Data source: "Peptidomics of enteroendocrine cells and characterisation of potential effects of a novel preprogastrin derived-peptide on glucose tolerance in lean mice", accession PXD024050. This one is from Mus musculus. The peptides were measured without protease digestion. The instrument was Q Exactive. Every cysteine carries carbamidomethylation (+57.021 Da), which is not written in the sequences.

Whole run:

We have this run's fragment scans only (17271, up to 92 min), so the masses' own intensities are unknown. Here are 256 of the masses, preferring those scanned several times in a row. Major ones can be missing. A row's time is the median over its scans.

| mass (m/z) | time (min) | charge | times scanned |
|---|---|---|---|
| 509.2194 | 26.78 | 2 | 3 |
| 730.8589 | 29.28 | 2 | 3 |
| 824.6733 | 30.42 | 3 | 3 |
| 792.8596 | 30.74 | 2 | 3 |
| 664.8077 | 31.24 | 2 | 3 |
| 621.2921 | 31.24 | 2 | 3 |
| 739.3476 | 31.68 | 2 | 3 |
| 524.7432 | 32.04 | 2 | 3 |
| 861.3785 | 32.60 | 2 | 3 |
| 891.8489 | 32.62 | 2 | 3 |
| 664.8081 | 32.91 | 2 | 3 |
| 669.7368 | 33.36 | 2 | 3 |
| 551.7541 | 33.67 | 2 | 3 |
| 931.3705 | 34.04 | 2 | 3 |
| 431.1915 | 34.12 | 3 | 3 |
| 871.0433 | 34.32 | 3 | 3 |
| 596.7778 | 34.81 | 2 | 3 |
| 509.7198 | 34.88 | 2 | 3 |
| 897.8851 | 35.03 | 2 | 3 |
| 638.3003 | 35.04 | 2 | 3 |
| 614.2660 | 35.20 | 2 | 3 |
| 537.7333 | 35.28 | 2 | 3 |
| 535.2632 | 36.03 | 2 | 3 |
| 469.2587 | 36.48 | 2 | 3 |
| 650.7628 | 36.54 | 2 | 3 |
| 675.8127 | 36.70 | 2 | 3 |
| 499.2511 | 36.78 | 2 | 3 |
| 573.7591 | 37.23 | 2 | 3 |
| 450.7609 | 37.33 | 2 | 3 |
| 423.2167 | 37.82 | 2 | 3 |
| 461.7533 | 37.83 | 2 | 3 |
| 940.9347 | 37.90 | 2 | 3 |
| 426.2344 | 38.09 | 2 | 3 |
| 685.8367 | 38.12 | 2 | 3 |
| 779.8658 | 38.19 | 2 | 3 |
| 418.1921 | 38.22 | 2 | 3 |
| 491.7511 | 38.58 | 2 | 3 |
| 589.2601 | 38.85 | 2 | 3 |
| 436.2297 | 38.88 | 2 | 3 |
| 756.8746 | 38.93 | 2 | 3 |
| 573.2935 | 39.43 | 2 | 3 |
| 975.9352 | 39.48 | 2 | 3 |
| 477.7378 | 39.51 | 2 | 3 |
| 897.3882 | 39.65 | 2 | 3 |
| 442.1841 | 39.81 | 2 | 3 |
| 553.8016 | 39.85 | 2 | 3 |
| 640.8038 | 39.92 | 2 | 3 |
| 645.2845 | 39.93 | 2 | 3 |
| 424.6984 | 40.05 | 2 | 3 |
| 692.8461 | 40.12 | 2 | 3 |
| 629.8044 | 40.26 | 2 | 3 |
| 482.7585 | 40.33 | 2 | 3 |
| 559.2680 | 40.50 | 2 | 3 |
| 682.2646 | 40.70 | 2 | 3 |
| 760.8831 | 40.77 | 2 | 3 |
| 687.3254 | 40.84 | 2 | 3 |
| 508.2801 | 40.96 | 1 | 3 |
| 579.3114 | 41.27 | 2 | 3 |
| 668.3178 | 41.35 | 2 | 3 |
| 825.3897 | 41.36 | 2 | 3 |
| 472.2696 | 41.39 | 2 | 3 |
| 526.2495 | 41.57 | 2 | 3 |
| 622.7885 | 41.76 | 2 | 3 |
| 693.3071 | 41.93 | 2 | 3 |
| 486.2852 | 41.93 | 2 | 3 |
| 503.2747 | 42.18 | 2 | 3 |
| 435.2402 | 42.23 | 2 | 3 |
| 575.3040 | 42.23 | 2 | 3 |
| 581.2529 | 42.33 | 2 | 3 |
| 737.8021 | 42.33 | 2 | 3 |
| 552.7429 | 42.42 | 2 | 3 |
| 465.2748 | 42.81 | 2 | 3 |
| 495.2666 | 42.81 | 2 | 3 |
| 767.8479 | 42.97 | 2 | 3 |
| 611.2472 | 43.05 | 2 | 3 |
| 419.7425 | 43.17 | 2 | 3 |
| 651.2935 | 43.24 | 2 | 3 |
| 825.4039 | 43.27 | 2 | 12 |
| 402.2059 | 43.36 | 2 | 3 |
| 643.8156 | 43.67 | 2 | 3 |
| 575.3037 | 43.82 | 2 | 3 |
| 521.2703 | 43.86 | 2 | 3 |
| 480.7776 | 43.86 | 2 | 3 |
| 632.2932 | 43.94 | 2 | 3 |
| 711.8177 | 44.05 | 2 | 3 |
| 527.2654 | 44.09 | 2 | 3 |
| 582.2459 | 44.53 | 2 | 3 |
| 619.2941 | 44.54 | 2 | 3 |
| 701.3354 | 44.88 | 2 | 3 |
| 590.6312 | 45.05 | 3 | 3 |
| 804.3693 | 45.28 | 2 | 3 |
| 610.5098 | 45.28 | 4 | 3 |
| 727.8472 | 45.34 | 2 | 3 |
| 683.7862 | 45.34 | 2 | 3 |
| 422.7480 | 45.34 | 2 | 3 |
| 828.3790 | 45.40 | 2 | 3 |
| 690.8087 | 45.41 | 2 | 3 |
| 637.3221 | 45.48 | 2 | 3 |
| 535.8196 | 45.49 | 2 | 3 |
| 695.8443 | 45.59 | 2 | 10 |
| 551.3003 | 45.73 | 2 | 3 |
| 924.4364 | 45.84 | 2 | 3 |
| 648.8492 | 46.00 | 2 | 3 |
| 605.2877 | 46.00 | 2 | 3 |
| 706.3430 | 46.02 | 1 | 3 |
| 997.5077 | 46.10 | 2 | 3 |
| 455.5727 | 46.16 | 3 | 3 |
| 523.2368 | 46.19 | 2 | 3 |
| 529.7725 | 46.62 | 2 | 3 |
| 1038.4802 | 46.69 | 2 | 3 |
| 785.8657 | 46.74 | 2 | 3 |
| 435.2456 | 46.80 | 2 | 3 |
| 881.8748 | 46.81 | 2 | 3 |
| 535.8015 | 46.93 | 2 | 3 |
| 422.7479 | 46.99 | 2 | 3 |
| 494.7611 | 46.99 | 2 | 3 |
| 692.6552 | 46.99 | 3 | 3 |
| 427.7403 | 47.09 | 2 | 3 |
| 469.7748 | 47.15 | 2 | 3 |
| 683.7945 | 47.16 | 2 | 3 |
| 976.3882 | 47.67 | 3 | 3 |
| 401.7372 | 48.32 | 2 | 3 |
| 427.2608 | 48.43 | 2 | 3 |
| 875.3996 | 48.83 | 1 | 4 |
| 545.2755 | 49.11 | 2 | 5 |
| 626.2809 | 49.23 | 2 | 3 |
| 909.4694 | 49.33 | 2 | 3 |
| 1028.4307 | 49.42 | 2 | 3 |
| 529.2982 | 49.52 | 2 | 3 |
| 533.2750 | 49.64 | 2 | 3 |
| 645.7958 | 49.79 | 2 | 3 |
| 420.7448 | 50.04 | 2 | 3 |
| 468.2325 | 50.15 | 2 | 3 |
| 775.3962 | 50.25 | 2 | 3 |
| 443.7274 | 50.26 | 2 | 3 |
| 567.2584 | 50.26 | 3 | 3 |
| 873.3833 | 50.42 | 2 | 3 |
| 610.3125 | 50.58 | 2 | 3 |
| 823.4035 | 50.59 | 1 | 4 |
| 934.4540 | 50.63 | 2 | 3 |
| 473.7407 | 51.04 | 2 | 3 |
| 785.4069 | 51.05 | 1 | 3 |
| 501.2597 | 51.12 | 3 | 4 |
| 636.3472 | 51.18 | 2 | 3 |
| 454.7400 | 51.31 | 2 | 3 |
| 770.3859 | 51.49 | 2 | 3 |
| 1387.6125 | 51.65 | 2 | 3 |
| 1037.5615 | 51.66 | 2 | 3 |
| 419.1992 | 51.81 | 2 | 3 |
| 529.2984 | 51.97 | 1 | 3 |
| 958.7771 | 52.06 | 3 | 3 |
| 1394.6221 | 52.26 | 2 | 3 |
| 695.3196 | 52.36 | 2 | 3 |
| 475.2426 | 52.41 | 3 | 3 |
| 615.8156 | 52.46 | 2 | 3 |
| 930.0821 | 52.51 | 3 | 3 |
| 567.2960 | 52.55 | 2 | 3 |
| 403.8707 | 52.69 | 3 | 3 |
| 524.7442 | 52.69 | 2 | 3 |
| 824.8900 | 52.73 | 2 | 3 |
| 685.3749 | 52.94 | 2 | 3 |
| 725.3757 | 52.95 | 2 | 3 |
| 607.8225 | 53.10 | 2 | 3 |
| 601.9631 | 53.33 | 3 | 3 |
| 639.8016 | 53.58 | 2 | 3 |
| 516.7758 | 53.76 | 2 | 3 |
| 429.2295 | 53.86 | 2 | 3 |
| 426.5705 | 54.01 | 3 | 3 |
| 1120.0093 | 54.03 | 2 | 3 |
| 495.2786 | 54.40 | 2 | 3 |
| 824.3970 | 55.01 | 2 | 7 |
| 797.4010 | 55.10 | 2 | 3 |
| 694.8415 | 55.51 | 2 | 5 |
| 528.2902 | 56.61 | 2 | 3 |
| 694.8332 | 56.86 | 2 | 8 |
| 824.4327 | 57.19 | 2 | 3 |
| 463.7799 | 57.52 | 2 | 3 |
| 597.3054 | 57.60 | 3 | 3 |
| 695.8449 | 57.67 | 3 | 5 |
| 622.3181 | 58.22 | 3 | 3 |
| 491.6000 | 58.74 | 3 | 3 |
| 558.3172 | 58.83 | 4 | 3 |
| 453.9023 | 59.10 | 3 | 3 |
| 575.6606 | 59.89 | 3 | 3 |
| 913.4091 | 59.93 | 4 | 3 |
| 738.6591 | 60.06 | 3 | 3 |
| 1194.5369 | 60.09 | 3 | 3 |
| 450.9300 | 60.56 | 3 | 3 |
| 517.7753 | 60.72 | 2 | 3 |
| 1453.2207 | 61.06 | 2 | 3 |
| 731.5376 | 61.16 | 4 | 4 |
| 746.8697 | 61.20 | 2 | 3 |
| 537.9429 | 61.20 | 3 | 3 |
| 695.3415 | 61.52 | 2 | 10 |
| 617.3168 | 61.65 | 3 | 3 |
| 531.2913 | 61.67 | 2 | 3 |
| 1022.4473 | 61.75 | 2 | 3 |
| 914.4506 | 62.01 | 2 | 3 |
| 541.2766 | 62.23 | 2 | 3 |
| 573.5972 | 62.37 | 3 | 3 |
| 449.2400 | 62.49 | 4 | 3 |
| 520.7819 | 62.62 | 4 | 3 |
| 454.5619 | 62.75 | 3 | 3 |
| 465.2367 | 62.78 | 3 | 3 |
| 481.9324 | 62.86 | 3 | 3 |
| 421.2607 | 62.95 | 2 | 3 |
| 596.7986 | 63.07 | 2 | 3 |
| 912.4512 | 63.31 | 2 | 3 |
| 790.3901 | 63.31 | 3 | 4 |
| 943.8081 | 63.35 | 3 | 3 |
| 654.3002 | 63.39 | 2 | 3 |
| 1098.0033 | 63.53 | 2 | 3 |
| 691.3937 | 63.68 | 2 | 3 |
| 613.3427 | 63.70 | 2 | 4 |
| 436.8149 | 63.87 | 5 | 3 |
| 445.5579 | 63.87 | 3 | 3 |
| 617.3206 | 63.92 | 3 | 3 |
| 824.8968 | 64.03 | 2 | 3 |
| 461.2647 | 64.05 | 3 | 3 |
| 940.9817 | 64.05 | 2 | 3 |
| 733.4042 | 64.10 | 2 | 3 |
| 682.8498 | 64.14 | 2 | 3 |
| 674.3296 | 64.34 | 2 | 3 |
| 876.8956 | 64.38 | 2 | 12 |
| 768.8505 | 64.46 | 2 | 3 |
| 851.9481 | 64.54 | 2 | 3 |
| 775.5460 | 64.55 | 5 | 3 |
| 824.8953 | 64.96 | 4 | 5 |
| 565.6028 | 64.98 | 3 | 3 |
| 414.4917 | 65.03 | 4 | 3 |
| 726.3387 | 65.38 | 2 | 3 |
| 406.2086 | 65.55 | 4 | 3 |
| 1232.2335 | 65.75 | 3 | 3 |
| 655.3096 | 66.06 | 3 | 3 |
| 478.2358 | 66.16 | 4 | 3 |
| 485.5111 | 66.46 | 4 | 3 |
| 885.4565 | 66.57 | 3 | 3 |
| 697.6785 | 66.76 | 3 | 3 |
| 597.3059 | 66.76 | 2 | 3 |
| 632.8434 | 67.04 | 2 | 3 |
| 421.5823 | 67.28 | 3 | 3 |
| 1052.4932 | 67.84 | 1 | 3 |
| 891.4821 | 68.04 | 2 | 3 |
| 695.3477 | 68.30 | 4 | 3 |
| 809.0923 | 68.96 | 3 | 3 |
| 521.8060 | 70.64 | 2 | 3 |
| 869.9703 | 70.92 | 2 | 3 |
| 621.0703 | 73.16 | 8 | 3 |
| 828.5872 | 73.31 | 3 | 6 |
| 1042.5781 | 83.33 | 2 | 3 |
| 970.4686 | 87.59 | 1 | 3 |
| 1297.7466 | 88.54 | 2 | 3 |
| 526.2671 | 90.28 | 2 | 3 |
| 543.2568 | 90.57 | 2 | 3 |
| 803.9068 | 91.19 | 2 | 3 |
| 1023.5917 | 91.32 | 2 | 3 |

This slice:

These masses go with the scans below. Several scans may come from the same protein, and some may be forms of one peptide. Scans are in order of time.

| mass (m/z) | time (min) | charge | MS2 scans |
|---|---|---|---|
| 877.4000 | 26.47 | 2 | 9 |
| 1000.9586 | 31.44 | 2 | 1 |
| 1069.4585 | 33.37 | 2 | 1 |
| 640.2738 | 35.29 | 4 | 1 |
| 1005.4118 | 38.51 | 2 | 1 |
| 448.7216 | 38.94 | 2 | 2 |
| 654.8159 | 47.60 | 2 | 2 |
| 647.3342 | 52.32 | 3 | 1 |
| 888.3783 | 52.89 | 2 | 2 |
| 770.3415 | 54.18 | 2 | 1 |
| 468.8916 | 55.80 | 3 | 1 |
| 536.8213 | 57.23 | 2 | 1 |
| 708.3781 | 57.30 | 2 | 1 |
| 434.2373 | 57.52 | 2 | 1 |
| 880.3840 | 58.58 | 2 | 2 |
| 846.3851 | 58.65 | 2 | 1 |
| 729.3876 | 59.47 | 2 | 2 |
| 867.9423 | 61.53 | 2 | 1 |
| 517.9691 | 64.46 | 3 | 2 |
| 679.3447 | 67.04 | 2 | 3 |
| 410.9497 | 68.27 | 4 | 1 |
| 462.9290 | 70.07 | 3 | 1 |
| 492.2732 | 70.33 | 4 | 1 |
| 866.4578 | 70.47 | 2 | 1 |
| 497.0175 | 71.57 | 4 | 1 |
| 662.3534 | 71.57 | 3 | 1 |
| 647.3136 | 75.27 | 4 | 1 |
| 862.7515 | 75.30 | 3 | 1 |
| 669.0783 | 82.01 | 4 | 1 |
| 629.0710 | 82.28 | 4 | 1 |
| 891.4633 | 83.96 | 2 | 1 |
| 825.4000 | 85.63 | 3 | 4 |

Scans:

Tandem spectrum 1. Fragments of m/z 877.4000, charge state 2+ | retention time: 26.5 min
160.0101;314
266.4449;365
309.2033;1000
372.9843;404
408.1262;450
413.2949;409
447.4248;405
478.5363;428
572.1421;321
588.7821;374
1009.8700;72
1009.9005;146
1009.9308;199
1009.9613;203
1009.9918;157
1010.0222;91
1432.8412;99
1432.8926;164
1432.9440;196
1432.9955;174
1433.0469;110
Assignment: no confident match

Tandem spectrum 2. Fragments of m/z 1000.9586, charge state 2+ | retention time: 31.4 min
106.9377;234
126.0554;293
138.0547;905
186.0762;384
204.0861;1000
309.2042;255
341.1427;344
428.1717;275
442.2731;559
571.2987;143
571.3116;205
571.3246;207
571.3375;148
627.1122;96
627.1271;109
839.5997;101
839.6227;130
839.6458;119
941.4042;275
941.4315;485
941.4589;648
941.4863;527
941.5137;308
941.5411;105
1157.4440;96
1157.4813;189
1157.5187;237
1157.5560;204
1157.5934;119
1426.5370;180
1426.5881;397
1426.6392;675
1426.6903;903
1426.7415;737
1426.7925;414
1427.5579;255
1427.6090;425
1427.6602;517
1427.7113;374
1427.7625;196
Assignment: EAASSEPATSEPASDEPVAR
Match confidence: highly likely
Explained peaks: {"y_14": 1426.6903, "y_9": 941.4589, "y_4": 442.2731, "b_4-H2O": 341.1427, "b_5-H2O": 428.1717, "y_5": 571.3246, "y_11": 1157.5560, "b_12": 1157.4813}

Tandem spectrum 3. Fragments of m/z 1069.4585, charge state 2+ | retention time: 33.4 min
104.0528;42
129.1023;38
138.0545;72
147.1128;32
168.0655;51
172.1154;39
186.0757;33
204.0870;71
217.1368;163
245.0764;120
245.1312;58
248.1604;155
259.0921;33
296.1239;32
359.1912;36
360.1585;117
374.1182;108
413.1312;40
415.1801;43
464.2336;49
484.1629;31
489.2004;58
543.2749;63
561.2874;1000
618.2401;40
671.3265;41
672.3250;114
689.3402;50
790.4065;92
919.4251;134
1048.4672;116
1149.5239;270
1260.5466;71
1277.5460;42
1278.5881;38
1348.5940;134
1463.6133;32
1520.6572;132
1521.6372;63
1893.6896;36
Assignment: MLDEEGDAQTEETQPSETK
Match confidence: almost certain
Explained peaks: {"y_5": 561.2874, "y_10": 1149.5239, "a_2": 217.1368, "y_2": 248.1604, "y_8": 919.4251, "y_14": 1520.6572, "internal DE": 245.0764, "b_3": 360.1585, "y_9": 1048.4672, "y_6-NH3": 672.3250, "internal DEE": 374.1182, "y_11-NH3": 1260.5466, "y_5-H2O": 543.2749, "b_4": 489.2004, "b_2": 245.1312, "y_6": 689.3402, "y_4": 464.2336, "internal PSET": 415.1801, "immonium M": 104.0528, "y_6-H2O": 671.3265, "b_5": 618.2401, "y_1-H2O": 129.1023, "y_3-H2O": 359.1912, "internal EE": 259.0921, "y_1": 147.1128}

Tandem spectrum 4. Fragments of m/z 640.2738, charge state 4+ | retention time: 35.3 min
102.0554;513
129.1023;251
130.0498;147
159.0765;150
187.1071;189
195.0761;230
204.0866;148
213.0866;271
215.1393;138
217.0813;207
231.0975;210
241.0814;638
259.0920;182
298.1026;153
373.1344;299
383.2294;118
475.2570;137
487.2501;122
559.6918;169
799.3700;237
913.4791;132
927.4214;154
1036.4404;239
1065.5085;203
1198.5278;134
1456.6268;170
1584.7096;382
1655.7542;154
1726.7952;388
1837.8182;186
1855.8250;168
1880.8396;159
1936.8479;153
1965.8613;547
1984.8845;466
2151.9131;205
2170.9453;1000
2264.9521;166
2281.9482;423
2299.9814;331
Assignment: EEEGEEEAAKEEAEAQGVRDHES
Match confidence: almost certain
Explained peaks: {"y_20": 2170.9453, "b_2-H2O": 241.0814, "a_1": 102.0554, "y_18": 1984.8845, "y_21-H2O": 2281.9482, "y_16": 1726.7952, "y_14": 1584.7096, "y_21": 2299.9814, "b_19 2+": 1036.4404, "y_7": 799.3700, "a_2": 231.0975, "y_2-H2O": 217.0813, "y_17-H2O": 1837.8182, "b_2": 259.0920, "y_13": 1456.6268, "y_17": 1855.8250, "y_15": 1655.7542, "y_8": 927.4214, "y_11": 1198.5278}

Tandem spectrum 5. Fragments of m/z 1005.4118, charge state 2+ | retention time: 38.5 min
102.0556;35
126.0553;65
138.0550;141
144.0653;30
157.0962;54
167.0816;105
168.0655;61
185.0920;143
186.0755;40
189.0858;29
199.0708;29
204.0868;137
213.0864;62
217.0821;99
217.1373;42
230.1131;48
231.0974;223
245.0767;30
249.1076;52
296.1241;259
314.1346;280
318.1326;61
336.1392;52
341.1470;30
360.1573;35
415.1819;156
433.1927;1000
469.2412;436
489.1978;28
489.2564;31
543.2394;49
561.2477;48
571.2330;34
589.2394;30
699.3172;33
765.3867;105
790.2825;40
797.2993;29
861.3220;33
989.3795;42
Against scan 3, this peptide measures about 128.09 Da lighter. The peaks in common include scan 3's b_3 and b_4. Shifted by that mass: that scan's y_4 to 336.1392 (y_3 here), y_5 to 433.1927 (y_4 here), y_6 to 561.2477 (y_5 here).
Assignment: MLDEEGDAQTEETQPSET
Match confidence: almost certain
Explained peaks: {"y_4": 433.1927, "internal PSE": 314.1346, "internal PSE-H2O": 296.1241, "y_2-H2O": 231.0974, "y_4-H2O": 415.1819, "internal PS": 185.0920, "internal PS-H2O": 167.0816, "internal SE": 217.0821, "y_3-H2O": 318.1326, "internal PS-CO": 157.0962, "y_3": 336.1392, "y_2": 249.1076, "y_5-H2O": 543.2394, "internal QT": 230.1131, "y_5": 561.2477, "b_9": 989.3795, "a_2": 217.1373, "b_7": 790.2825, "b_3": 360.1573, "y_1-H2O": 102.0556, "b_8": 861.3220, "internal DE": 245.0767, "internal SE-H2O": 199.0708, "internal SE-CO": 189.0858, "b_4": 489.1978}

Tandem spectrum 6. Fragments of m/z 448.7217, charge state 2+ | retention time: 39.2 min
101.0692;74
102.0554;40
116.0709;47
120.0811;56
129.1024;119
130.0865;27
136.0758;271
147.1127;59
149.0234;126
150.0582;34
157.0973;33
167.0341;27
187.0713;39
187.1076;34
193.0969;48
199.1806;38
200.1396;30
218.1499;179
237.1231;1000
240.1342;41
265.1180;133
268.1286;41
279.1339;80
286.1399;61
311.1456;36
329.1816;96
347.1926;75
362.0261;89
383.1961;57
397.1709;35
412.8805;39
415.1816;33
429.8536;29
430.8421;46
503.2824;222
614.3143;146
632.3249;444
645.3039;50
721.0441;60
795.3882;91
Assignment: TYEGVEAK
Match confidence: highly likely
Explained peaks: {"a_2": 237.1231, "y_6": 632.3249, "immonium Y": 136.0758, "y_5": 503.2824, "y_2": 218.1499, "y_6-H2O": 614.3143, "b_2": 265.1180, "y_1-H2O": 129.1024, "y_3-H2O": 329.1816, "y_7": 795.3882, "y_3": 347.1926, "internal EGV": 286.1399, "y_1": 147.1127, "internal EGV-H2O": 268.1286, "immonium E": 102.0554, "internal EG": 187.0713, "internal GV": 157.0973, "internal EGVE": 415.1816, "y_2-H2O": 200.1396, "y_1-NH3": 130.0865}

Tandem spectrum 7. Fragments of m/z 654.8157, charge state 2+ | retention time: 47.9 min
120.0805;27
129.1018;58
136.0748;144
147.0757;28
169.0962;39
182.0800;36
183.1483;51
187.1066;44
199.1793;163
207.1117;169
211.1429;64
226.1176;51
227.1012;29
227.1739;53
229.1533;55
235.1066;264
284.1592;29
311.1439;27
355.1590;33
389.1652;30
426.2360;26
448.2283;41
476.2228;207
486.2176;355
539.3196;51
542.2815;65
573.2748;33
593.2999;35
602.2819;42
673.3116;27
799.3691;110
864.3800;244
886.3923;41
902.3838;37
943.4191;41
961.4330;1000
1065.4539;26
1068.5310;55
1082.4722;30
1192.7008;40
Assignment: AYIPPSGHPPESG
Match confidence: highly likely
Explained peaks: {"y_10": 961.4330, "y_5": 486.2176, "b_2": 235.1066, "y_9": 864.3800, "internal PPSGH": 476.2228, "a_2": 207.1117, "immonium Y": 136.0748, "internal IP": 211.1429, "internal IP-CO": 183.1483, "y_10-H2O": 943.4191, "internal PPSGHP": 573.2748, "y_4": 389.1652, "internal PE": 227.1012}

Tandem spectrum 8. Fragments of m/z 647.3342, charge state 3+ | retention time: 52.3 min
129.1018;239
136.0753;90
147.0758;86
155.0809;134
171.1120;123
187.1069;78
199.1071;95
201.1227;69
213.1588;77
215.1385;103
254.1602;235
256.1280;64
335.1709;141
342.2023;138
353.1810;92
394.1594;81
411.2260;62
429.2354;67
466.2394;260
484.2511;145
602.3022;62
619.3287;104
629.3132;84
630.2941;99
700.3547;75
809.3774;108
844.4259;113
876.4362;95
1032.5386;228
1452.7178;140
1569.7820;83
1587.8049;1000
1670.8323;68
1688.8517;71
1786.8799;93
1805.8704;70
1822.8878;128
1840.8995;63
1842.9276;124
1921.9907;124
Assignment: PGPTPSGTNVGSSGRSPSKAV
Match confidence: highly likely
Explained peaks: {"y_17": 1587.8049, "y_11": 1032.5386, "b_4-H2O": 335.1709, "b_2": 155.0809, "b_20": 1822.8878, "y_20": 1842.9276, "y_2-H2O": 171.1120, "b_9": 809.3774, "b_19 2+": 876.4362, "internal PT": 199.1071, "b_4": 353.1810, "y_17-H2O": 1569.7820, "y_18": 1688.8517, "b_20-NH3": 1805.8704, "y_18-H2O": 1670.8323, "internal GPT": 256.1280}

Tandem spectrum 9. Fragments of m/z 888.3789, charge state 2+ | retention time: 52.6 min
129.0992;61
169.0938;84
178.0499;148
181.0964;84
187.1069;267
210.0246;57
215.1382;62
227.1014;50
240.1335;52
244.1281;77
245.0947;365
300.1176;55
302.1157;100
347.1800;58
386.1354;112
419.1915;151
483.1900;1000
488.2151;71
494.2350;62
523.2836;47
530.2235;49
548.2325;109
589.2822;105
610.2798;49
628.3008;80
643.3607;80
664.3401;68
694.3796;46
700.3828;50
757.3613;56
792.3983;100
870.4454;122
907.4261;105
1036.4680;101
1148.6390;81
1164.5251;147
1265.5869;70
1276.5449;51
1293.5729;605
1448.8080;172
Assignment: HVQEGLQDEGAEPM(+15.99)GY
Match confidence: almost certain
Explained peaks: {"y_4": 483.1900, "b_12": 1293.5729, "internal PM(+15.99)": 245.0947, "y_4-CH4SO": 419.1915, "b_11": 1164.5251, "y_3": 386.1354, "y_5-CH4SO": 548.2325, "b_8": 907.4261, "b_9": 1036.4680, "internal PM(+15.99)G": 302.1157, "b_7": 792.3983, "b_6": 664.3401, "b_4": 494.2350, "b_3-H2O": 347.1800, "b_12-NH3": 1276.5449, "internal EP": 227.1014}

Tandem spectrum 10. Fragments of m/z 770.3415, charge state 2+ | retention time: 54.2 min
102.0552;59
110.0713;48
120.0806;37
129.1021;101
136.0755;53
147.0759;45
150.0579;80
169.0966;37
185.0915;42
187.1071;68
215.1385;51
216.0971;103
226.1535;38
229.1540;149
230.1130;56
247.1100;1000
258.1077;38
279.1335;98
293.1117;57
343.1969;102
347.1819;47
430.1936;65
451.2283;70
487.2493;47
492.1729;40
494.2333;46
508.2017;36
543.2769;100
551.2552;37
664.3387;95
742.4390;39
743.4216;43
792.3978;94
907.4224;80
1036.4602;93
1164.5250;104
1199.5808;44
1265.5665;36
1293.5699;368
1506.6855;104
Compared with scan 9, this peptide measures about 236.07 Da lighter. Shared peaks include that scan's b_4, b_6, b_7, b_8, b_9, b_11 and b_12. Moved by the same mass: scan 9's y_3 to 150.0579 (y_1 here), y_4 to 247.1100 (y_2 here).
Assignment: HVQEGLQDEGAEPM
Match confidence: almost certain
Explained peaks: {"y_2": 247.1100, "b_12": 1293.5699, "b_11": 1164.5250, "b_6": 664.3387, "b_7": 792.3978, "b_9": 1036.4602, "y_1": 150.0579, "b_8": 907.4224, "immonium E": 102.0552, "internal QE-CO": 230.1130, "immonium H": 110.0713, "b_3-H2O": 347.1819, "b_4": 494.2333, "internal QE": 258.1077, "b_5": 551.2552, "a_12": 1265.5665}

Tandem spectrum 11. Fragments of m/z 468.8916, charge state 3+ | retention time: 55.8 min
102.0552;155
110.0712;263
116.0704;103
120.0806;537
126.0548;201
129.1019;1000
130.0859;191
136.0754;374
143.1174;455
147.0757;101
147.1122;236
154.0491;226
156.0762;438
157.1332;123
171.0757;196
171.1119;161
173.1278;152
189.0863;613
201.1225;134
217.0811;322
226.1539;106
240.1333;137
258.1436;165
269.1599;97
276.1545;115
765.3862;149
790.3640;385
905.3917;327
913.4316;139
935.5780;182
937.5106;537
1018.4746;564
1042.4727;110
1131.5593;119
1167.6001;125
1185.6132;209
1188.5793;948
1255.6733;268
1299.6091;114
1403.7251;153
Assignment: SEGILDDRNEEK
Match confidence: almost certain
Explained peaks: {"y_1-H2O": 129.1019, "y_10": 1188.5793, "a_2": 189.0863, "y_8": 1018.4746, "y_6": 790.3640, "y_7": 905.3917, "b_2": 217.0811, "y_1": 147.1122, "y_1-NH3": 130.0859, "y_2-H2O": 258.1436, "immonium E": 102.0552, "y_9": 1131.5593, "y_2": 276.1545, "y_11-H2O": 1299.6091}

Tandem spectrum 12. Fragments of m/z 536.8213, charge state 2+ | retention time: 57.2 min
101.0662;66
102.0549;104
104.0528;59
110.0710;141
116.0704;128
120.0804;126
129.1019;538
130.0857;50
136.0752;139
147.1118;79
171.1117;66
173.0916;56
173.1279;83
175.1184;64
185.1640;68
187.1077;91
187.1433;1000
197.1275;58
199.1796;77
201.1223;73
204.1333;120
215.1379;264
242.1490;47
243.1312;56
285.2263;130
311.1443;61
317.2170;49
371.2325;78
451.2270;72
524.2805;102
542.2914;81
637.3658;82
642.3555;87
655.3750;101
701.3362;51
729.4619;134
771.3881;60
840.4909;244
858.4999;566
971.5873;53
Assignment: TIEGNKLIGK
Match confidence: almost certain
Explained peaks: {"a_2": 187.1433, "y_8": 858.4999, "y_1-H2O": 129.1019, "b_2": 215.1379, "y_8-H2O": 840.4909, "y_7": 729.4619, "y_2": 204.1333, "immonium E": 102.0549, "y_2-NH3": 187.1077, "y_1": 147.1118, "internal IG": 171.1117, "b_2-H2O": 197.1275, "internal IE": 243.1312, "y_9": 971.5873, "y_1-NH3": 130.0857, "y_3": 317.2170}

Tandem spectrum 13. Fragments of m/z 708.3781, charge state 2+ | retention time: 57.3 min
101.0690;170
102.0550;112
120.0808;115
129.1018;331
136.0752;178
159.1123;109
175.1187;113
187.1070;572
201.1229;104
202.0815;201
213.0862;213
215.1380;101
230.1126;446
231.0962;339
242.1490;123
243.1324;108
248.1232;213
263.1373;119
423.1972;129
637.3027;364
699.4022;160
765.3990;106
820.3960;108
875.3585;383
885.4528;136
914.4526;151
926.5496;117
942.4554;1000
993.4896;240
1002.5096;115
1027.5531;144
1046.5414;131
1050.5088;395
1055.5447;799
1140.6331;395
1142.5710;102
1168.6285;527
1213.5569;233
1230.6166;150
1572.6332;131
Assignment: AVREVSGNELIQT
Match confidence: highly likely
Explained peaks: {"b_9": 942.4554, "b_10": 1055.5447, "b_11": 1168.6285, "y_2-H2O": 230.1126, "a_11": 1140.6331, "y_2-NH3": 231.0962, "y_2": 248.1232, "a_10": 1027.5531, "y_1-H2O": 102.0550}

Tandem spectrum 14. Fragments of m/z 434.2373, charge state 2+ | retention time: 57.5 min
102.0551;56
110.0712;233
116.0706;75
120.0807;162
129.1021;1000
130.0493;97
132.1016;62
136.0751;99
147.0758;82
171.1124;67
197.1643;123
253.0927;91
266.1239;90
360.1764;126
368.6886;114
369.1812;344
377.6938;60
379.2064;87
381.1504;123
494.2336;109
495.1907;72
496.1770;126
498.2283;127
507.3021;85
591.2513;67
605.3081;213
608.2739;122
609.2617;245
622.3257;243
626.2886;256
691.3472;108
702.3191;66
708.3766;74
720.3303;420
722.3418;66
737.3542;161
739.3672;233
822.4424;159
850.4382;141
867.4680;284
Assignment: KLGAHDNL
Match confidence: almost certain
Explained peaks: {"prec": 867.4680, "y_6": 626.2886, "y_6-NH3": 609.2617, "b_6": 622.3257, "immonium H": 110.0712, "y_7": 739.3672, "b_6-NH3": 605.3081, "y_4": 498.2283, "b_7-NH3 2+": 360.1764, "internal GAHD": 381.1504, "y_6-H2O": 608.2739, "b_7 2+": 368.6886, "internal GAH": 266.1239, "internal LGAH": 379.2064, "b_5": 507.3021, "y_7-NH3": 722.3418, "y_1": 132.1016}

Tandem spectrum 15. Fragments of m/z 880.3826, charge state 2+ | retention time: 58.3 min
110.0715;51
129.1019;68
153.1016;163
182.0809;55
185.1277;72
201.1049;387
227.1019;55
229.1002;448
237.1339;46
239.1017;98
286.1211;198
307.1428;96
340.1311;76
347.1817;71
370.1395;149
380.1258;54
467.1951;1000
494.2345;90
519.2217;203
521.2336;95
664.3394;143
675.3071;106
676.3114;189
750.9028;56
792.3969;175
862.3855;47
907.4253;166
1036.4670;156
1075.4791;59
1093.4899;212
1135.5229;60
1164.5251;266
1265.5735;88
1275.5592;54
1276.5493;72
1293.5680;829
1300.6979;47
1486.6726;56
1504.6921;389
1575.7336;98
Compared with scan 9, this peptide measures about 15.99 Da lighter. Recurring here: scan 9's b_4, b_6, b_7, b_8, b_9, b_11 and b_12. Moved by the same mass: scan 9's y_3 to 370.1395, y_4 to 467.1951.
Assignment: HVQEGLQDEGAEPMGY
Match confidence: almost certain
Explained peaks: {"y_4": 467.1951, "b_12": 1293.5680, "internal PM": 229.1002, "internal PM-CO": 201.1049, "b_11": 1164.5251, "b_10": 1093.4899, "internal PMG": 286.1211, "b_7": 792.3969, "b_8": 907.4253, "b_9": 1036.4670, "y_3": 370.1395, "b_6": 664.3394, "y_2": 239.1017, "b_4": 494.2345, "a_12": 1265.5735, "b_12-NH3": 1276.5493, "b_3-H2O": 347.1817, "b_10-H2O": 1075.4791, "y_1": 182.0809, "internal EP": 227.1019, "b_12-H2O": 1275.5592, "immonium H": 110.0715, "b_2": 237.1339}

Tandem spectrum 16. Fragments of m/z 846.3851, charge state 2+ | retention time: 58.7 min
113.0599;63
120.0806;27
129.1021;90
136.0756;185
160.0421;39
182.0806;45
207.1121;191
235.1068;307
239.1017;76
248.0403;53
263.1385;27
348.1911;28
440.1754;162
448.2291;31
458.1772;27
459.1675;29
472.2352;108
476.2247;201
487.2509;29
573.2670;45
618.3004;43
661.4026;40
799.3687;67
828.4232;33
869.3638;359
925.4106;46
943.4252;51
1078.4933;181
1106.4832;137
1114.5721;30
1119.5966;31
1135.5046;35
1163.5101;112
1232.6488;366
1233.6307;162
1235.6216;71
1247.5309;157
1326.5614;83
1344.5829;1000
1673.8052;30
Compared with scan 7, this peptide measures about 383.14 Da heavier. The peaks in common include scan 7's b_2. Moved by the same mass: scan 7's y_5 to 869.3638 (y_8 here), y_9 to 1247.5309 (y_12 here), y_10 to 1344.5829 (y_13 here).
Assignment: AYIPPSGHPPESGYGY
Match confidence: highly likely
Explained peaks: {"y_13": 1344.5829, "y_8": 869.3638, "b_2": 235.1068, "internal PPSGH": 476.2247, "a_2": 207.1121, "immonium Y": 136.0756, "y_12": 1247.5309, "y_13-H2O": 1326.5614, "y_2": 239.1017, "y_1": 182.0806, "b_3": 348.1911}

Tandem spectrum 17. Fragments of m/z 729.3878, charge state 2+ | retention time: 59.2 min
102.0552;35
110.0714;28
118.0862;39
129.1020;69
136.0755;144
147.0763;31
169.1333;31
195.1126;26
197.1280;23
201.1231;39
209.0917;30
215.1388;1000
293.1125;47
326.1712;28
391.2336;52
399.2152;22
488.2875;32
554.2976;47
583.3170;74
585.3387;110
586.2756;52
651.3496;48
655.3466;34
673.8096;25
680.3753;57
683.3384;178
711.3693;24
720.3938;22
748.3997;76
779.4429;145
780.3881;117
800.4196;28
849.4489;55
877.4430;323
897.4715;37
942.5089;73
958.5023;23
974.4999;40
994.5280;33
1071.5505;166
Assignment: TAPPPPPPPVYEPV
Match confidence: highly likely
Explained peaks: {"y_2": 215.1388, "internal PPPVYE": 683.3384, "immonium Y": 136.0755, "internal PPPPPV": 585.3387, "internal PPPV": 391.2336, "internal PPPPVY": 651.3496, "internal PPPVY": 554.2976, "y_1": 118.0862, "y_8": 897.4715, "immonium E": 102.0552, "y_9": 994.5280, "internal PPPPV": 488.2875, "y_7": 800.4196, "y_3-H2O": 326.1712, "y_2-H2O": 197.1280}

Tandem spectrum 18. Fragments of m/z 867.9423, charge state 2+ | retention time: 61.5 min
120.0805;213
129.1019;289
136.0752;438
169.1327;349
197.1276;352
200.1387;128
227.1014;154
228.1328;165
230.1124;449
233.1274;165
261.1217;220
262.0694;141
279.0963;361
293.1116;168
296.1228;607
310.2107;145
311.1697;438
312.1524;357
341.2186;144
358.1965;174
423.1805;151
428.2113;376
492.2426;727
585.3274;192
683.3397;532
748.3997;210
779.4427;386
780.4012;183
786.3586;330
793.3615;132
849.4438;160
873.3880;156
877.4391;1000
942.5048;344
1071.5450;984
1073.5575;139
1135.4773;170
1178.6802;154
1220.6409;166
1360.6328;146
Assignment: TAPPPPPPPVYEPVNY
Match confidence: about even
Explained peaks: {"y_4": 492.2426, "y_2": 296.1228, "immonium Y": 136.0752, "y_2-NH3": 279.0963}

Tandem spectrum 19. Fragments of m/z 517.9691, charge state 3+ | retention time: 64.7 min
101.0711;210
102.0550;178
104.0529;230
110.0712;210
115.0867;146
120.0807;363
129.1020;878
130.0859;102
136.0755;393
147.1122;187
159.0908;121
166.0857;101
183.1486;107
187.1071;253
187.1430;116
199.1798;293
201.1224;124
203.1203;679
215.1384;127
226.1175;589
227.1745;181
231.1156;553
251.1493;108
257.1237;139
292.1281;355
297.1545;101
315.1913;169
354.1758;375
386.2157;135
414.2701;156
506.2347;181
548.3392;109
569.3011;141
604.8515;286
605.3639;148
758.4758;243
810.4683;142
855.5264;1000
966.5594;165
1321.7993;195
Assignment: MVIPQQPPLTATKK
Match confidence: almost certain
Explained peaks: {"y_8": 855.5264, "y_1-H2O": 129.1020, "a_2": 203.1203, "b_2": 231.1156, "internal PQQ": 354.1758, "y_11 2+": 604.8515, "y_7": 758.4758, "immonium M": 104.0529, "immonium Q": 101.0711, "y_1": 147.1122, "y_9-NH3": 966.5594, "y_5": 548.3392, "y_1-NH3": 130.0859}

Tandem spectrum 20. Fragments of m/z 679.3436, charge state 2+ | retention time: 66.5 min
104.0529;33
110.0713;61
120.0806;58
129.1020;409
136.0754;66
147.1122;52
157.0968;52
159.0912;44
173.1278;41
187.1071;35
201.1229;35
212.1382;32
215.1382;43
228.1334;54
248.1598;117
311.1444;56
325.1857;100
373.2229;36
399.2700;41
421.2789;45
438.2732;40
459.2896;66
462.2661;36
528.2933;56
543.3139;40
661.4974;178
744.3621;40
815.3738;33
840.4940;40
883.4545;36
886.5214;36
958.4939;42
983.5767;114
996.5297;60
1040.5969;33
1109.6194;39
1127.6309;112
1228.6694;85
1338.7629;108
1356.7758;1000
Assignment: GDVGATITDPFKH
Match confidence: highly likely
Explained peaks: {"immonium H": 110.0713, "immonium F": 120.0806, "y_4": 528.2933, "y_8": 958.4939, "y_6": 744.3621}

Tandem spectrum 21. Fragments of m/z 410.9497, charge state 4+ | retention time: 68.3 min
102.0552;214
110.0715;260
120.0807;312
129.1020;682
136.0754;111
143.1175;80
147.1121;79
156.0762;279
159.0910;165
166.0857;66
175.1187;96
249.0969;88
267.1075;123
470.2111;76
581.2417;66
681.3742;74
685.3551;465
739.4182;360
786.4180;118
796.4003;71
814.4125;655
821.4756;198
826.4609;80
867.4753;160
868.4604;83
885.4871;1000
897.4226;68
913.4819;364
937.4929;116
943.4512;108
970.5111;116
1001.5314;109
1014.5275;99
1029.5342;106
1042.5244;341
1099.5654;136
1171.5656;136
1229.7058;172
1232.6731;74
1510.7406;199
Assignment: RRKEDEVEEWQH
Match confidence: highly likely
Explained peaks: {"a_7": 885.4871, "b_6": 814.4125, "b_7": 913.4819, "b_8": 1042.5244, "y_1": 156.0762, "immonium H": 110.0715, "immonium E": 102.0552, "immonium W": 159.0910, "b_9": 1171.5656, "y_2-NH3": 267.1075, "a_6": 786.4180, "a_8": 1014.5275, "y_3": 470.2111, "b_6-H2O": 796.4003, "y_4-H2O": 581.2417}

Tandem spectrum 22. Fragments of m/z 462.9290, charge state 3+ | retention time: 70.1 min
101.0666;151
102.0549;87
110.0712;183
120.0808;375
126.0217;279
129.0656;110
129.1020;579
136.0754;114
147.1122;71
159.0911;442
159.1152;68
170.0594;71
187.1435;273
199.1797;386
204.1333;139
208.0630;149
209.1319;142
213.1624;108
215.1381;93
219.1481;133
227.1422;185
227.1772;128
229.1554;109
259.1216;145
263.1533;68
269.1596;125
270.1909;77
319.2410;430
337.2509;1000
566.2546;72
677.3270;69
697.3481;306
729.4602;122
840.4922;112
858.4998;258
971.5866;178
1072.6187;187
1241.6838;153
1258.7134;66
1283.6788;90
Against scan 12, this peptide measures about 314.14 Da heavier. Shared peaks include scan 12's y_1, y_2, y_7, y_8 and y_9.
Assignment: GAWTIEGNKLIGK
Match confidence: almost certain
Explained peaks: {"y_1-H2O": 129.1020, "immonium W": 159.0911, "y_8": 858.4998, "y_9": 971.5866, "y_11-NH3": 1241.6838, "y_2": 204.1333, "y_7": 729.4602, "y_8-H2O": 840.4922, "b_2": 129.0656, "immonium E": 102.0549, "y_1": 147.1122, "y_3 2+": 159.1152, "y_11": 1258.7134}

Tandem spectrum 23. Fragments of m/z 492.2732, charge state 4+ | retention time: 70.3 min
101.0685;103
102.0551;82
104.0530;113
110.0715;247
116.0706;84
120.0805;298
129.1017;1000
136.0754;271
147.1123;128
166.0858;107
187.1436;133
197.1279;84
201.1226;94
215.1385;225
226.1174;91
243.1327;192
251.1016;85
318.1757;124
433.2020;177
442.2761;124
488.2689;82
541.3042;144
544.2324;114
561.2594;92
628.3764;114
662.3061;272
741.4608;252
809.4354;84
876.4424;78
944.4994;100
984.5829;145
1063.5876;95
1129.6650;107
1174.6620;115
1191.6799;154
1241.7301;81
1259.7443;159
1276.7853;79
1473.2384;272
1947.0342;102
Assignment: KLGAHDNLKLTITQDGNK
Match confidence: highly likely
Explained peaks: {"y_1-H2O": 129.1017, "y_6": 662.3061, "immonium H": 110.0715, "y_4": 433.2020, "b_11": 1191.6799, "y_1": 147.1123, "y_3": 318.1757, "b_11-NH3": 1174.6620, "y_5-NH3": 544.2324, "y_5": 561.2594, "y_8": 876.4424}

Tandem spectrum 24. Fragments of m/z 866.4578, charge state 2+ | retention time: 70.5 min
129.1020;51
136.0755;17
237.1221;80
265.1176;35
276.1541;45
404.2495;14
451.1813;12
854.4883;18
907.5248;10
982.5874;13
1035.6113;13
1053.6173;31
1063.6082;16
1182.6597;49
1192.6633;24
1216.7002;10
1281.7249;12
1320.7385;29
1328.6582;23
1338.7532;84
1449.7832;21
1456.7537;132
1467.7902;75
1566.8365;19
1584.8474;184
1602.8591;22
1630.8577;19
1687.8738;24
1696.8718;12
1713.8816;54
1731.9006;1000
Compared with scan 6, the neutral mass is about 835.47 Da heavier. Recurring here: scan 6's b_2. Moved by the same mass: that scan's y_1 to 982.5874 (y_7 here), y_2 to 1053.6173 (y_8 here), y_3 to 1182.6597 (y_9 here), y_5 to 1338.7532 (y_11 here), y_6 to 1467.7902 (y_12 here).
Assignment: TYEGVEAKRFFKKE
Match confidence: almost certain
Explained peaks: {"prec": 1731.9006, "b_13": 1584.8474, "b_12": 1456.7537, "y_11": 1338.7532, "a_2": 237.1221, "y_12": 1467.7902, "y_9": 1182.6597, "y_2": 276.1541, "b_2": 265.1176, "y_8": 1053.6173, "y_11-H2O": 1320.7385, "b_11": 1328.6582, "y_12-H2O": 1449.7832, "y_13": 1630.8577, "b_13-H2O": 1566.8365, "y_6": 854.4883, "immonium Y": 136.0755, "y_3": 404.2495, "y_7": 982.5874, "y_8-H2O": 1035.6113, "b_4": 451.1813, "y_10": 1281.7249}

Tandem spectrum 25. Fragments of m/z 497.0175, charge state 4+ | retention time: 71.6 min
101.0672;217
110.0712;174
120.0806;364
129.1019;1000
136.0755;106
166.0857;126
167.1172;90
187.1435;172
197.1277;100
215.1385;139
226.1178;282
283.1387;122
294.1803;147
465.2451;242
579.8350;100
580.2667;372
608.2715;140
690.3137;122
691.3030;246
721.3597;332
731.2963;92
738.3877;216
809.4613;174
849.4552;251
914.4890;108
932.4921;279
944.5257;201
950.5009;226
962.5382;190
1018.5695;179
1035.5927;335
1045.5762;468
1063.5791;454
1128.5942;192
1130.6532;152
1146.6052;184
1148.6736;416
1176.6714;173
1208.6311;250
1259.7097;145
Assignment: LGAHDNLKLTITQDGNKF
Match confidence: almost certain
Explained peaks: {"b_10-H2O": 1045.5762, "b_10": 1063.5791, "a_11": 1148.6736, "y_5": 580.2667, "immonium F": 120.0806, "a_10": 1035.5927, "b_7": 721.3597, "b_8": 849.4552, "y_6-NH3": 691.3030, "y_4": 465.2451, "b_9-H2O": 944.5257, "b_9": 962.5382, "immonium H": 110.0712, "b_11": 1176.6714, "internal LT-CO": 187.1435, "y_2": 294.1803, "b_12-H2O": 1259.7097, "b_6": 608.2715, "internal LT": 215.1385, "y_1": 166.0857, "y_6-H2O": 690.3137, "internal LT-H2O": 197.1277, "b_11-H2O 2+": 579.8350}

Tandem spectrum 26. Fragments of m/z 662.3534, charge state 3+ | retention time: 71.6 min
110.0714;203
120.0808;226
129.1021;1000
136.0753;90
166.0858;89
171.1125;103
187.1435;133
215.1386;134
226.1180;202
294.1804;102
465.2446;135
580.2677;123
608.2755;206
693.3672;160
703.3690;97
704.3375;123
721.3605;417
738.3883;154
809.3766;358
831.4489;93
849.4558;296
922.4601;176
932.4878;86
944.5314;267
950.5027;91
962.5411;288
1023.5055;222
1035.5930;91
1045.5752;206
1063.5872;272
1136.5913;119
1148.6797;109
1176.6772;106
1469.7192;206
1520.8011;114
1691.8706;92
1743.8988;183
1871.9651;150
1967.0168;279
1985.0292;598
The same neutral mass as scan 25, at another charge and at about the same time. Recurring here: scan 25's b_8, b_9, b_10, b_11, y_1, y_2, y_4 and y_5.
Assignment: LGAHDNLKLTITQDGNKF
Match confidence: almost certain
Explained peaks: {"prec": 1985.0292, "b_7": 721.3605, "y_7": 809.3766, "b_8": 849.4558, "b_9": 962.5411, "b_10": 1063.5872, "b_9-H2O": 944.5314, "immonium F": 120.0808, "y_9": 1023.5055, "b_10-H2O": 1045.5752, "b_6": 608.2755, "immonium H": 110.0714, "y_15": 1743.8988, "y_8": 922.4601, "a_7": 693.3672, "y_17": 1871.9651, "y_4": 465.2446, "internal LT": 215.1386, "internal LT-CO": 187.1435, "y_5": 580.2677, "b_7-NH3": 704.3375, "y_10": 1136.5913, "b_14": 1520.8011, "a_11": 1148.6797, "b_11": 1176.6772, "b_2": 171.1125, "y_2": 294.1804, "b_8-H2O": 831.4489, "b_16": 1691.8706, "a_10": 1035.5930, "y_1": 166.0858}

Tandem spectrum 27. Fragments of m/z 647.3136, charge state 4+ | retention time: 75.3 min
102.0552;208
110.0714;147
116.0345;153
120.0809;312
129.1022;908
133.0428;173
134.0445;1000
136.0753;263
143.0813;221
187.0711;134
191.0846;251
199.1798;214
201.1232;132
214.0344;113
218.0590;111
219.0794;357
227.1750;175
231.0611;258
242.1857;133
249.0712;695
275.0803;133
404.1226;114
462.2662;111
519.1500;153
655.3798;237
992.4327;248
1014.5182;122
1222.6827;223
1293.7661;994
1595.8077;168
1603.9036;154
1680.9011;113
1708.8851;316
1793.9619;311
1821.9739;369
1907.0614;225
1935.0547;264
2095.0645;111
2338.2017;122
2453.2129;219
Assignment: SMIKGDTSGDYKKALLLLCGGEDD
Match confidence: highly likely
Explained peaks: {"y_1": 134.0445, "y_2": 249.0712, "b_17": 1821.9739, "b_2": 219.0794, "b_16": 1708.8851, "b_18": 1935.0547, "immonium Y": 136.0753, "y_2-H2O": 231.0611, "a_2": 191.0846, "b_10": 992.4327, "a_18": 1907.0614, "b_23": 2453.2129, "internal LL-CO": 199.1798, "immonium E": 102.0552, "internal LL": 227.1750, "immonium C(cam)": 133.0428, "b_15": 1595.8077, "y_1-H2O": 116.0345, "internal GE": 187.0711, "internal IK": 242.1857, "internal CGG": 275.0803, "internal CGGE": 404.1226, "a_16": 1680.9011, "internal CG": 218.0590}

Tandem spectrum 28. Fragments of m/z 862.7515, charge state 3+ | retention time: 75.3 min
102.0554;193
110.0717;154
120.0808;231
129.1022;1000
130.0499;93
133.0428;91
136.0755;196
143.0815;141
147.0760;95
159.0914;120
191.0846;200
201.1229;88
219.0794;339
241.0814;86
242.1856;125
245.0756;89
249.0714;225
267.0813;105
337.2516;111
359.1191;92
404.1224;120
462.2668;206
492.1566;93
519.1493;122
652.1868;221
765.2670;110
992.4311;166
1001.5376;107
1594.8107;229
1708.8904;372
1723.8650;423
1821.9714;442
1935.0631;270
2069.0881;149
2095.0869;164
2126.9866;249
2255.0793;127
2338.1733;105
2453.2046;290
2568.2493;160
The same neutral mass as scan 27, at another charge and at about the same time. Shared peaks include scan 27's b_2, b_10, b_16, b_17, b_18, b_23 and y_2.
Assignment: SMIKGDTSGDYKKALLLLCGGEDD
Match confidence: highly likely
Explained peaks: {"b_17": 1821.9714, "b_16": 1708.8904, "b_2": 219.0794, "b_23": 2453.2046, "b_18": 1935.0631, "y_20": 2126.9866, "y_14": 1594.8107, "y_2": 249.0714, "y_6": 652.1868, "a_2": 191.0846, "immonium Y": 136.0755, "immonium E": 102.0554, "b_10": 992.4311, "b_19": 2095.0869, "y_21": 2255.0793, "internal IK": 242.1856, "internal CGGE": 404.1224, "y_7": 765.2670, "b_22": 2338.1733, "y_5": 492.1566, "internal GGED": 359.1191, "immonium C(cam)": 133.0428, "internal ED": 245.0756}

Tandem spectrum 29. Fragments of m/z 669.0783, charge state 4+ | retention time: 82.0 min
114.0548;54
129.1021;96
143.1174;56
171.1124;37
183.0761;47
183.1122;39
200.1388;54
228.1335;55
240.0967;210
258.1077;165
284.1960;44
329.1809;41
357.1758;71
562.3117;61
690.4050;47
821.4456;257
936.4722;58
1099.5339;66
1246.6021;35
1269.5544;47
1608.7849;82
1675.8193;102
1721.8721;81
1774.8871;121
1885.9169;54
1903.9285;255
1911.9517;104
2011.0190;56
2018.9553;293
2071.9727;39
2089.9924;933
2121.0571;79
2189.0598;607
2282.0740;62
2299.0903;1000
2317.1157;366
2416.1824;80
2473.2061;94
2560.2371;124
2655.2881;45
Assignment: (+42.01)-ASGVQVADEVCRIFYDMKVRKC
Match confidence: almost certain
Explained peaks: {"y_18-H2O": 2299.0903, "y_16": 2089.9924, "y_17": 2189.0598, "y_18": 2317.1157, "y_15": 2018.9553, "y_6": 821.4456, "y_14": 1903.9285, "b_3-H2O": 240.0967, "b_3": 258.1077, "y_21": 2560.2371, "y_13": 1774.8871, "y_12": 1675.8193, "y_20": 2473.2061, "y_19": 2416.1824, "b_4": 357.1758, "y_8": 1099.5339, "y_4": 562.3117, "y_7": 936.4722, "internal VA-CO": 143.1174, "internal VQ": 228.1335, "b_1": 114.0548, "internal VQ-CO": 200.1388, "y_14-H2O": 1885.9169, "y_5": 690.4050, "b_2-H2O": 183.0761, "a_4": 329.1809, "y_16-H2O": 2071.9727, "internal VA": 171.1124, "y_9": 1246.6021}

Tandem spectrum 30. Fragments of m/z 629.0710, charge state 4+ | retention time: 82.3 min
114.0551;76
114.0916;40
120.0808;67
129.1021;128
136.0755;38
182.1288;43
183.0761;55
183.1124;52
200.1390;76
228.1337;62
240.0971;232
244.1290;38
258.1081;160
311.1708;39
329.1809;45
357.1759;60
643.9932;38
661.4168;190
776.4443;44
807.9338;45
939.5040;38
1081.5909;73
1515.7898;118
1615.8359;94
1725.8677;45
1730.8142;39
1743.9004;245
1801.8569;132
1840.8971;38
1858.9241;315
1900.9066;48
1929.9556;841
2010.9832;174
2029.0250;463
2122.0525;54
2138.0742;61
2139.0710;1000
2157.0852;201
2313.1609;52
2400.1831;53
Against scan 29, this peptide measures about 160.03 Da lighter. The peaks in common include that scan's b_1, b_3 and b_4. Moved by the same mass: scan 29's y_6 to 661.4168 (y_5 here), y_7 to 776.4443 (y_6 here), y_8 to 939.5040 (y_7 here), y_12 to 1515.7898 (y_11 here), y_14 to 1743.9004 (y_13 here).
Assignment: (+42.01)-ASGVQVADEVCRIFYDMKVRK
Match confidence: almost certain
Explained peaks: {"y_17-H2O": 2139.0710, "y_15": 1929.9556, "y_16": 2029.0250, "y_14": 1858.9241, "y_13": 1743.9004, "b_3-H2O": 240.0971, "y_17": 2157.0852, "y_5": 661.4168, "b_3": 258.1081, "y_1-H2O": 129.1021, "y_11": 1515.7898, "internal VQ-CO": 200.1390, "b_1": 114.0551, "immonium F": 120.0808, "internal VQ": 228.1337, "b_4": 357.1759, "b_2-H2O": 183.0761, "y_19": 2313.1609, "a_4": 329.1809, "y_12 2+": 807.9338, "y_6": 776.4443, "y_14-H2O": 1840.8971, "immonium Y": 136.0755, "internal SGV": 244.1290, "y_15 3+": 643.9932, "y_7": 939.5040}

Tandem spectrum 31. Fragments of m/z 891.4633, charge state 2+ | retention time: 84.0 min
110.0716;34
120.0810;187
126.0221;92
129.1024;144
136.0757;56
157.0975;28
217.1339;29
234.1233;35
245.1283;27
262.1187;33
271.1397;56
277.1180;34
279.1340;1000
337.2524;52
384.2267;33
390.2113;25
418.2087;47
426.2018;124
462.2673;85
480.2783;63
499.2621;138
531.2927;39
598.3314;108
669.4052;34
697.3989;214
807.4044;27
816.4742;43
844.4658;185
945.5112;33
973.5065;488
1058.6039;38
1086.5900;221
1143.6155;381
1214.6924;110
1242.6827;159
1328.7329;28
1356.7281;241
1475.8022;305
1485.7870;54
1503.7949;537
Assignment: RNIDVVFELGVNFPY
Match confidence: almost certain
Explained peaks: {"y_2": 279.1340, "b_13": 1503.7949, "b_8": 973.5065, "b_10": 1143.6155, "a_13": 1475.8022, "b_12": 1356.7281, "b_9": 1086.5900, "b_6": 697.3989, "immonium F": 120.0810, "b_7": 844.4658, "b_11": 1242.6827, "internal GV-CO": 129.1024, "b_4": 499.2621, "y_3": 426.2018, "a_11": 1214.6924, "b_5": 598.3314, "internal GVN": 271.1397, "immonium Y": 136.0757, "b_13-H2O": 1485.7870, "internal GVNF": 418.2087, "a_7": 816.4742, "a_9": 1058.6039, "internal NF-CO": 234.1233, "internal FE": 277.1180, "a_6": 669.4052, "internal LGVN": 384.2267, "a_8": 945.5112, "internal NF": 262.1187, "internal FP-CO": 217.1339, "internal GV": 157.0975, "a_12": 1328.7329, "internal FP": 245.1283}

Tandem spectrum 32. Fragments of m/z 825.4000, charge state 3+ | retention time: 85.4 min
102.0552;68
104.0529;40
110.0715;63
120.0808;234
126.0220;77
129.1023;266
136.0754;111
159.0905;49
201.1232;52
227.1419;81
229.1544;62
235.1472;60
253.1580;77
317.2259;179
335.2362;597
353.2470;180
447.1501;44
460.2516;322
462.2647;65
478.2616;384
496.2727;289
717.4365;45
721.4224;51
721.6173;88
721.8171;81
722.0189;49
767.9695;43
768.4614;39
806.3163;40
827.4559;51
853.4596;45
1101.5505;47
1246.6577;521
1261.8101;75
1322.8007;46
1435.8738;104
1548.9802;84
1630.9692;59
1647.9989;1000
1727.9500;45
Assignment: no reliable match

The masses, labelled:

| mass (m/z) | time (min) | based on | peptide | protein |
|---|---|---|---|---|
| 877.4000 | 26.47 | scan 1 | not assigned | - |
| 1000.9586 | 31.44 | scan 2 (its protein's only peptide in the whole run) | EAASSEPATSEPASDEPVAR | Atf7ip (rests on one peptide) |
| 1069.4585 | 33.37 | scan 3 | MLDEEGDAQTEETQPSETK | Eif2s2 |
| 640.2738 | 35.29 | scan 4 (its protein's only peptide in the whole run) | EEEGEEEAAKEEAEAQGVRDHES | Hdgf (rests on one peptide) |
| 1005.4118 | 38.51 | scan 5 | MLDEEGDAQTEETQPSET | Eif2s2 |
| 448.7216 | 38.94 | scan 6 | TYEGVEAK | Fabp2 |
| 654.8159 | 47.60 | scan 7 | AYIPPSGHPPESG | Lpp |
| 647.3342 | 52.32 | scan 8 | PGPTPSGTNVGSSGRSPSKAV | Sec61b |
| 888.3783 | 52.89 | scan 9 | HVQEGLQDEGAEPM(+15.99)GY | Ezr |
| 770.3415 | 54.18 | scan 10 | HVQEGLQDEGAEPM | Ezr |
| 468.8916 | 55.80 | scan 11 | SEGILDDRNEEK | Ezr |
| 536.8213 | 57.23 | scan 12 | TIEGNKLIGK | Fabp2 |
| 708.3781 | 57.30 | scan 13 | AVREVSGNELIQT | Fabp2 |
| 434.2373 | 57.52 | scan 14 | KLGAHDNL | Fabp2 |
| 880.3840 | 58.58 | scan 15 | HVQEGLQDEGAEPMGY | Ezr |
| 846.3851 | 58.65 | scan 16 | AYIPPSGHPPESGYGY | Lpp |
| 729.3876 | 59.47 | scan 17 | TAPPPPPPPVYEPV | Ezr |
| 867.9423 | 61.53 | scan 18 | TAPPPPPPPVYEPVNY (uncertain) | Ezr, if the peptide is right |
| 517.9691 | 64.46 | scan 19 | MVIPQQPPLTATKK | Lpp |
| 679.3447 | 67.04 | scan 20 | GDVGATITDPFKH | Dstn |
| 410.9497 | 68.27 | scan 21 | RRKEDEVEEWQH | Ezr |
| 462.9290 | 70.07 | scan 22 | GAWTIEGNKLIGK | Fabp2 |
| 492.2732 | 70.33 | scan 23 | KLGAHDNLKLTITQDGNK | Fabp2 |
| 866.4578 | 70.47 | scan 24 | TYEGVEAKRFFKKE | Fabp2 |
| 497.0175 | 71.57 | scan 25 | LGAHDNLKLTITQDGNKF | Fabp2 |
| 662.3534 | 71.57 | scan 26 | LGAHDNLKLTITQDGNKF | Fabp2 |
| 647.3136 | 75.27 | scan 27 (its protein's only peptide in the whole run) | SMIKGDTSGDYKKALLLLCGGEDD | Anxa5 (rests on one peptide) |
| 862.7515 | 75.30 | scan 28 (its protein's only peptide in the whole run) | SMIKGDTSGDYKKALLLLCGGEDD | Anxa5 (rests on one peptide) |
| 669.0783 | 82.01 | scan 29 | (+42.01)-ASGVQVADEVCRIFYDMKVRKC | Dstn |
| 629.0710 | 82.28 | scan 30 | (+42.01)-ASGVQVADEVCRIFYDMKVRK | Dstn |
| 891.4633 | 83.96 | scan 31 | RNIDVVFELGVNFPY | Fabp2 |
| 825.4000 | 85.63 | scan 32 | not assigned | - |

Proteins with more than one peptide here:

- Scans 3 and 5: 2 peptides of Eukaryotic translation initiation factor 2 subunit 2 (Eif2s2, Q99L45). These scans cover residues 24-42 of its 331 residues.
- Scans 6, 12, 13, 14, 22, 23, 24, 25, 26 and 31: 9 peptides of Fatty acid-binding protein, intestinal (Fabp2, P55050). These scans cover residues 30-48, 57-71, 81-93, 105-117 and 119-132 of its 132 residues.
- Scans 7, 16 and 19: 3 peptides of Lipoma-preferred partner homolog (Lpp, Q8BFW7). These scans cover residues 165-178 and 275-290 of its 613 residues.
- Scans 9, 10, 11, 15, 17 and 21: 5 peptides of Ezrin (Ezr, P26040). These scans cover residues 436-447, 468-481, 484-499 and 505-516 of its 586 residues. Scan 18 may belong here too.
- Scans 20, 29 and 30: 3 peptides of Destrin (Dstn, Q9R0P5). These scans cover residues 2-23 and 58-70 of its 165 residues.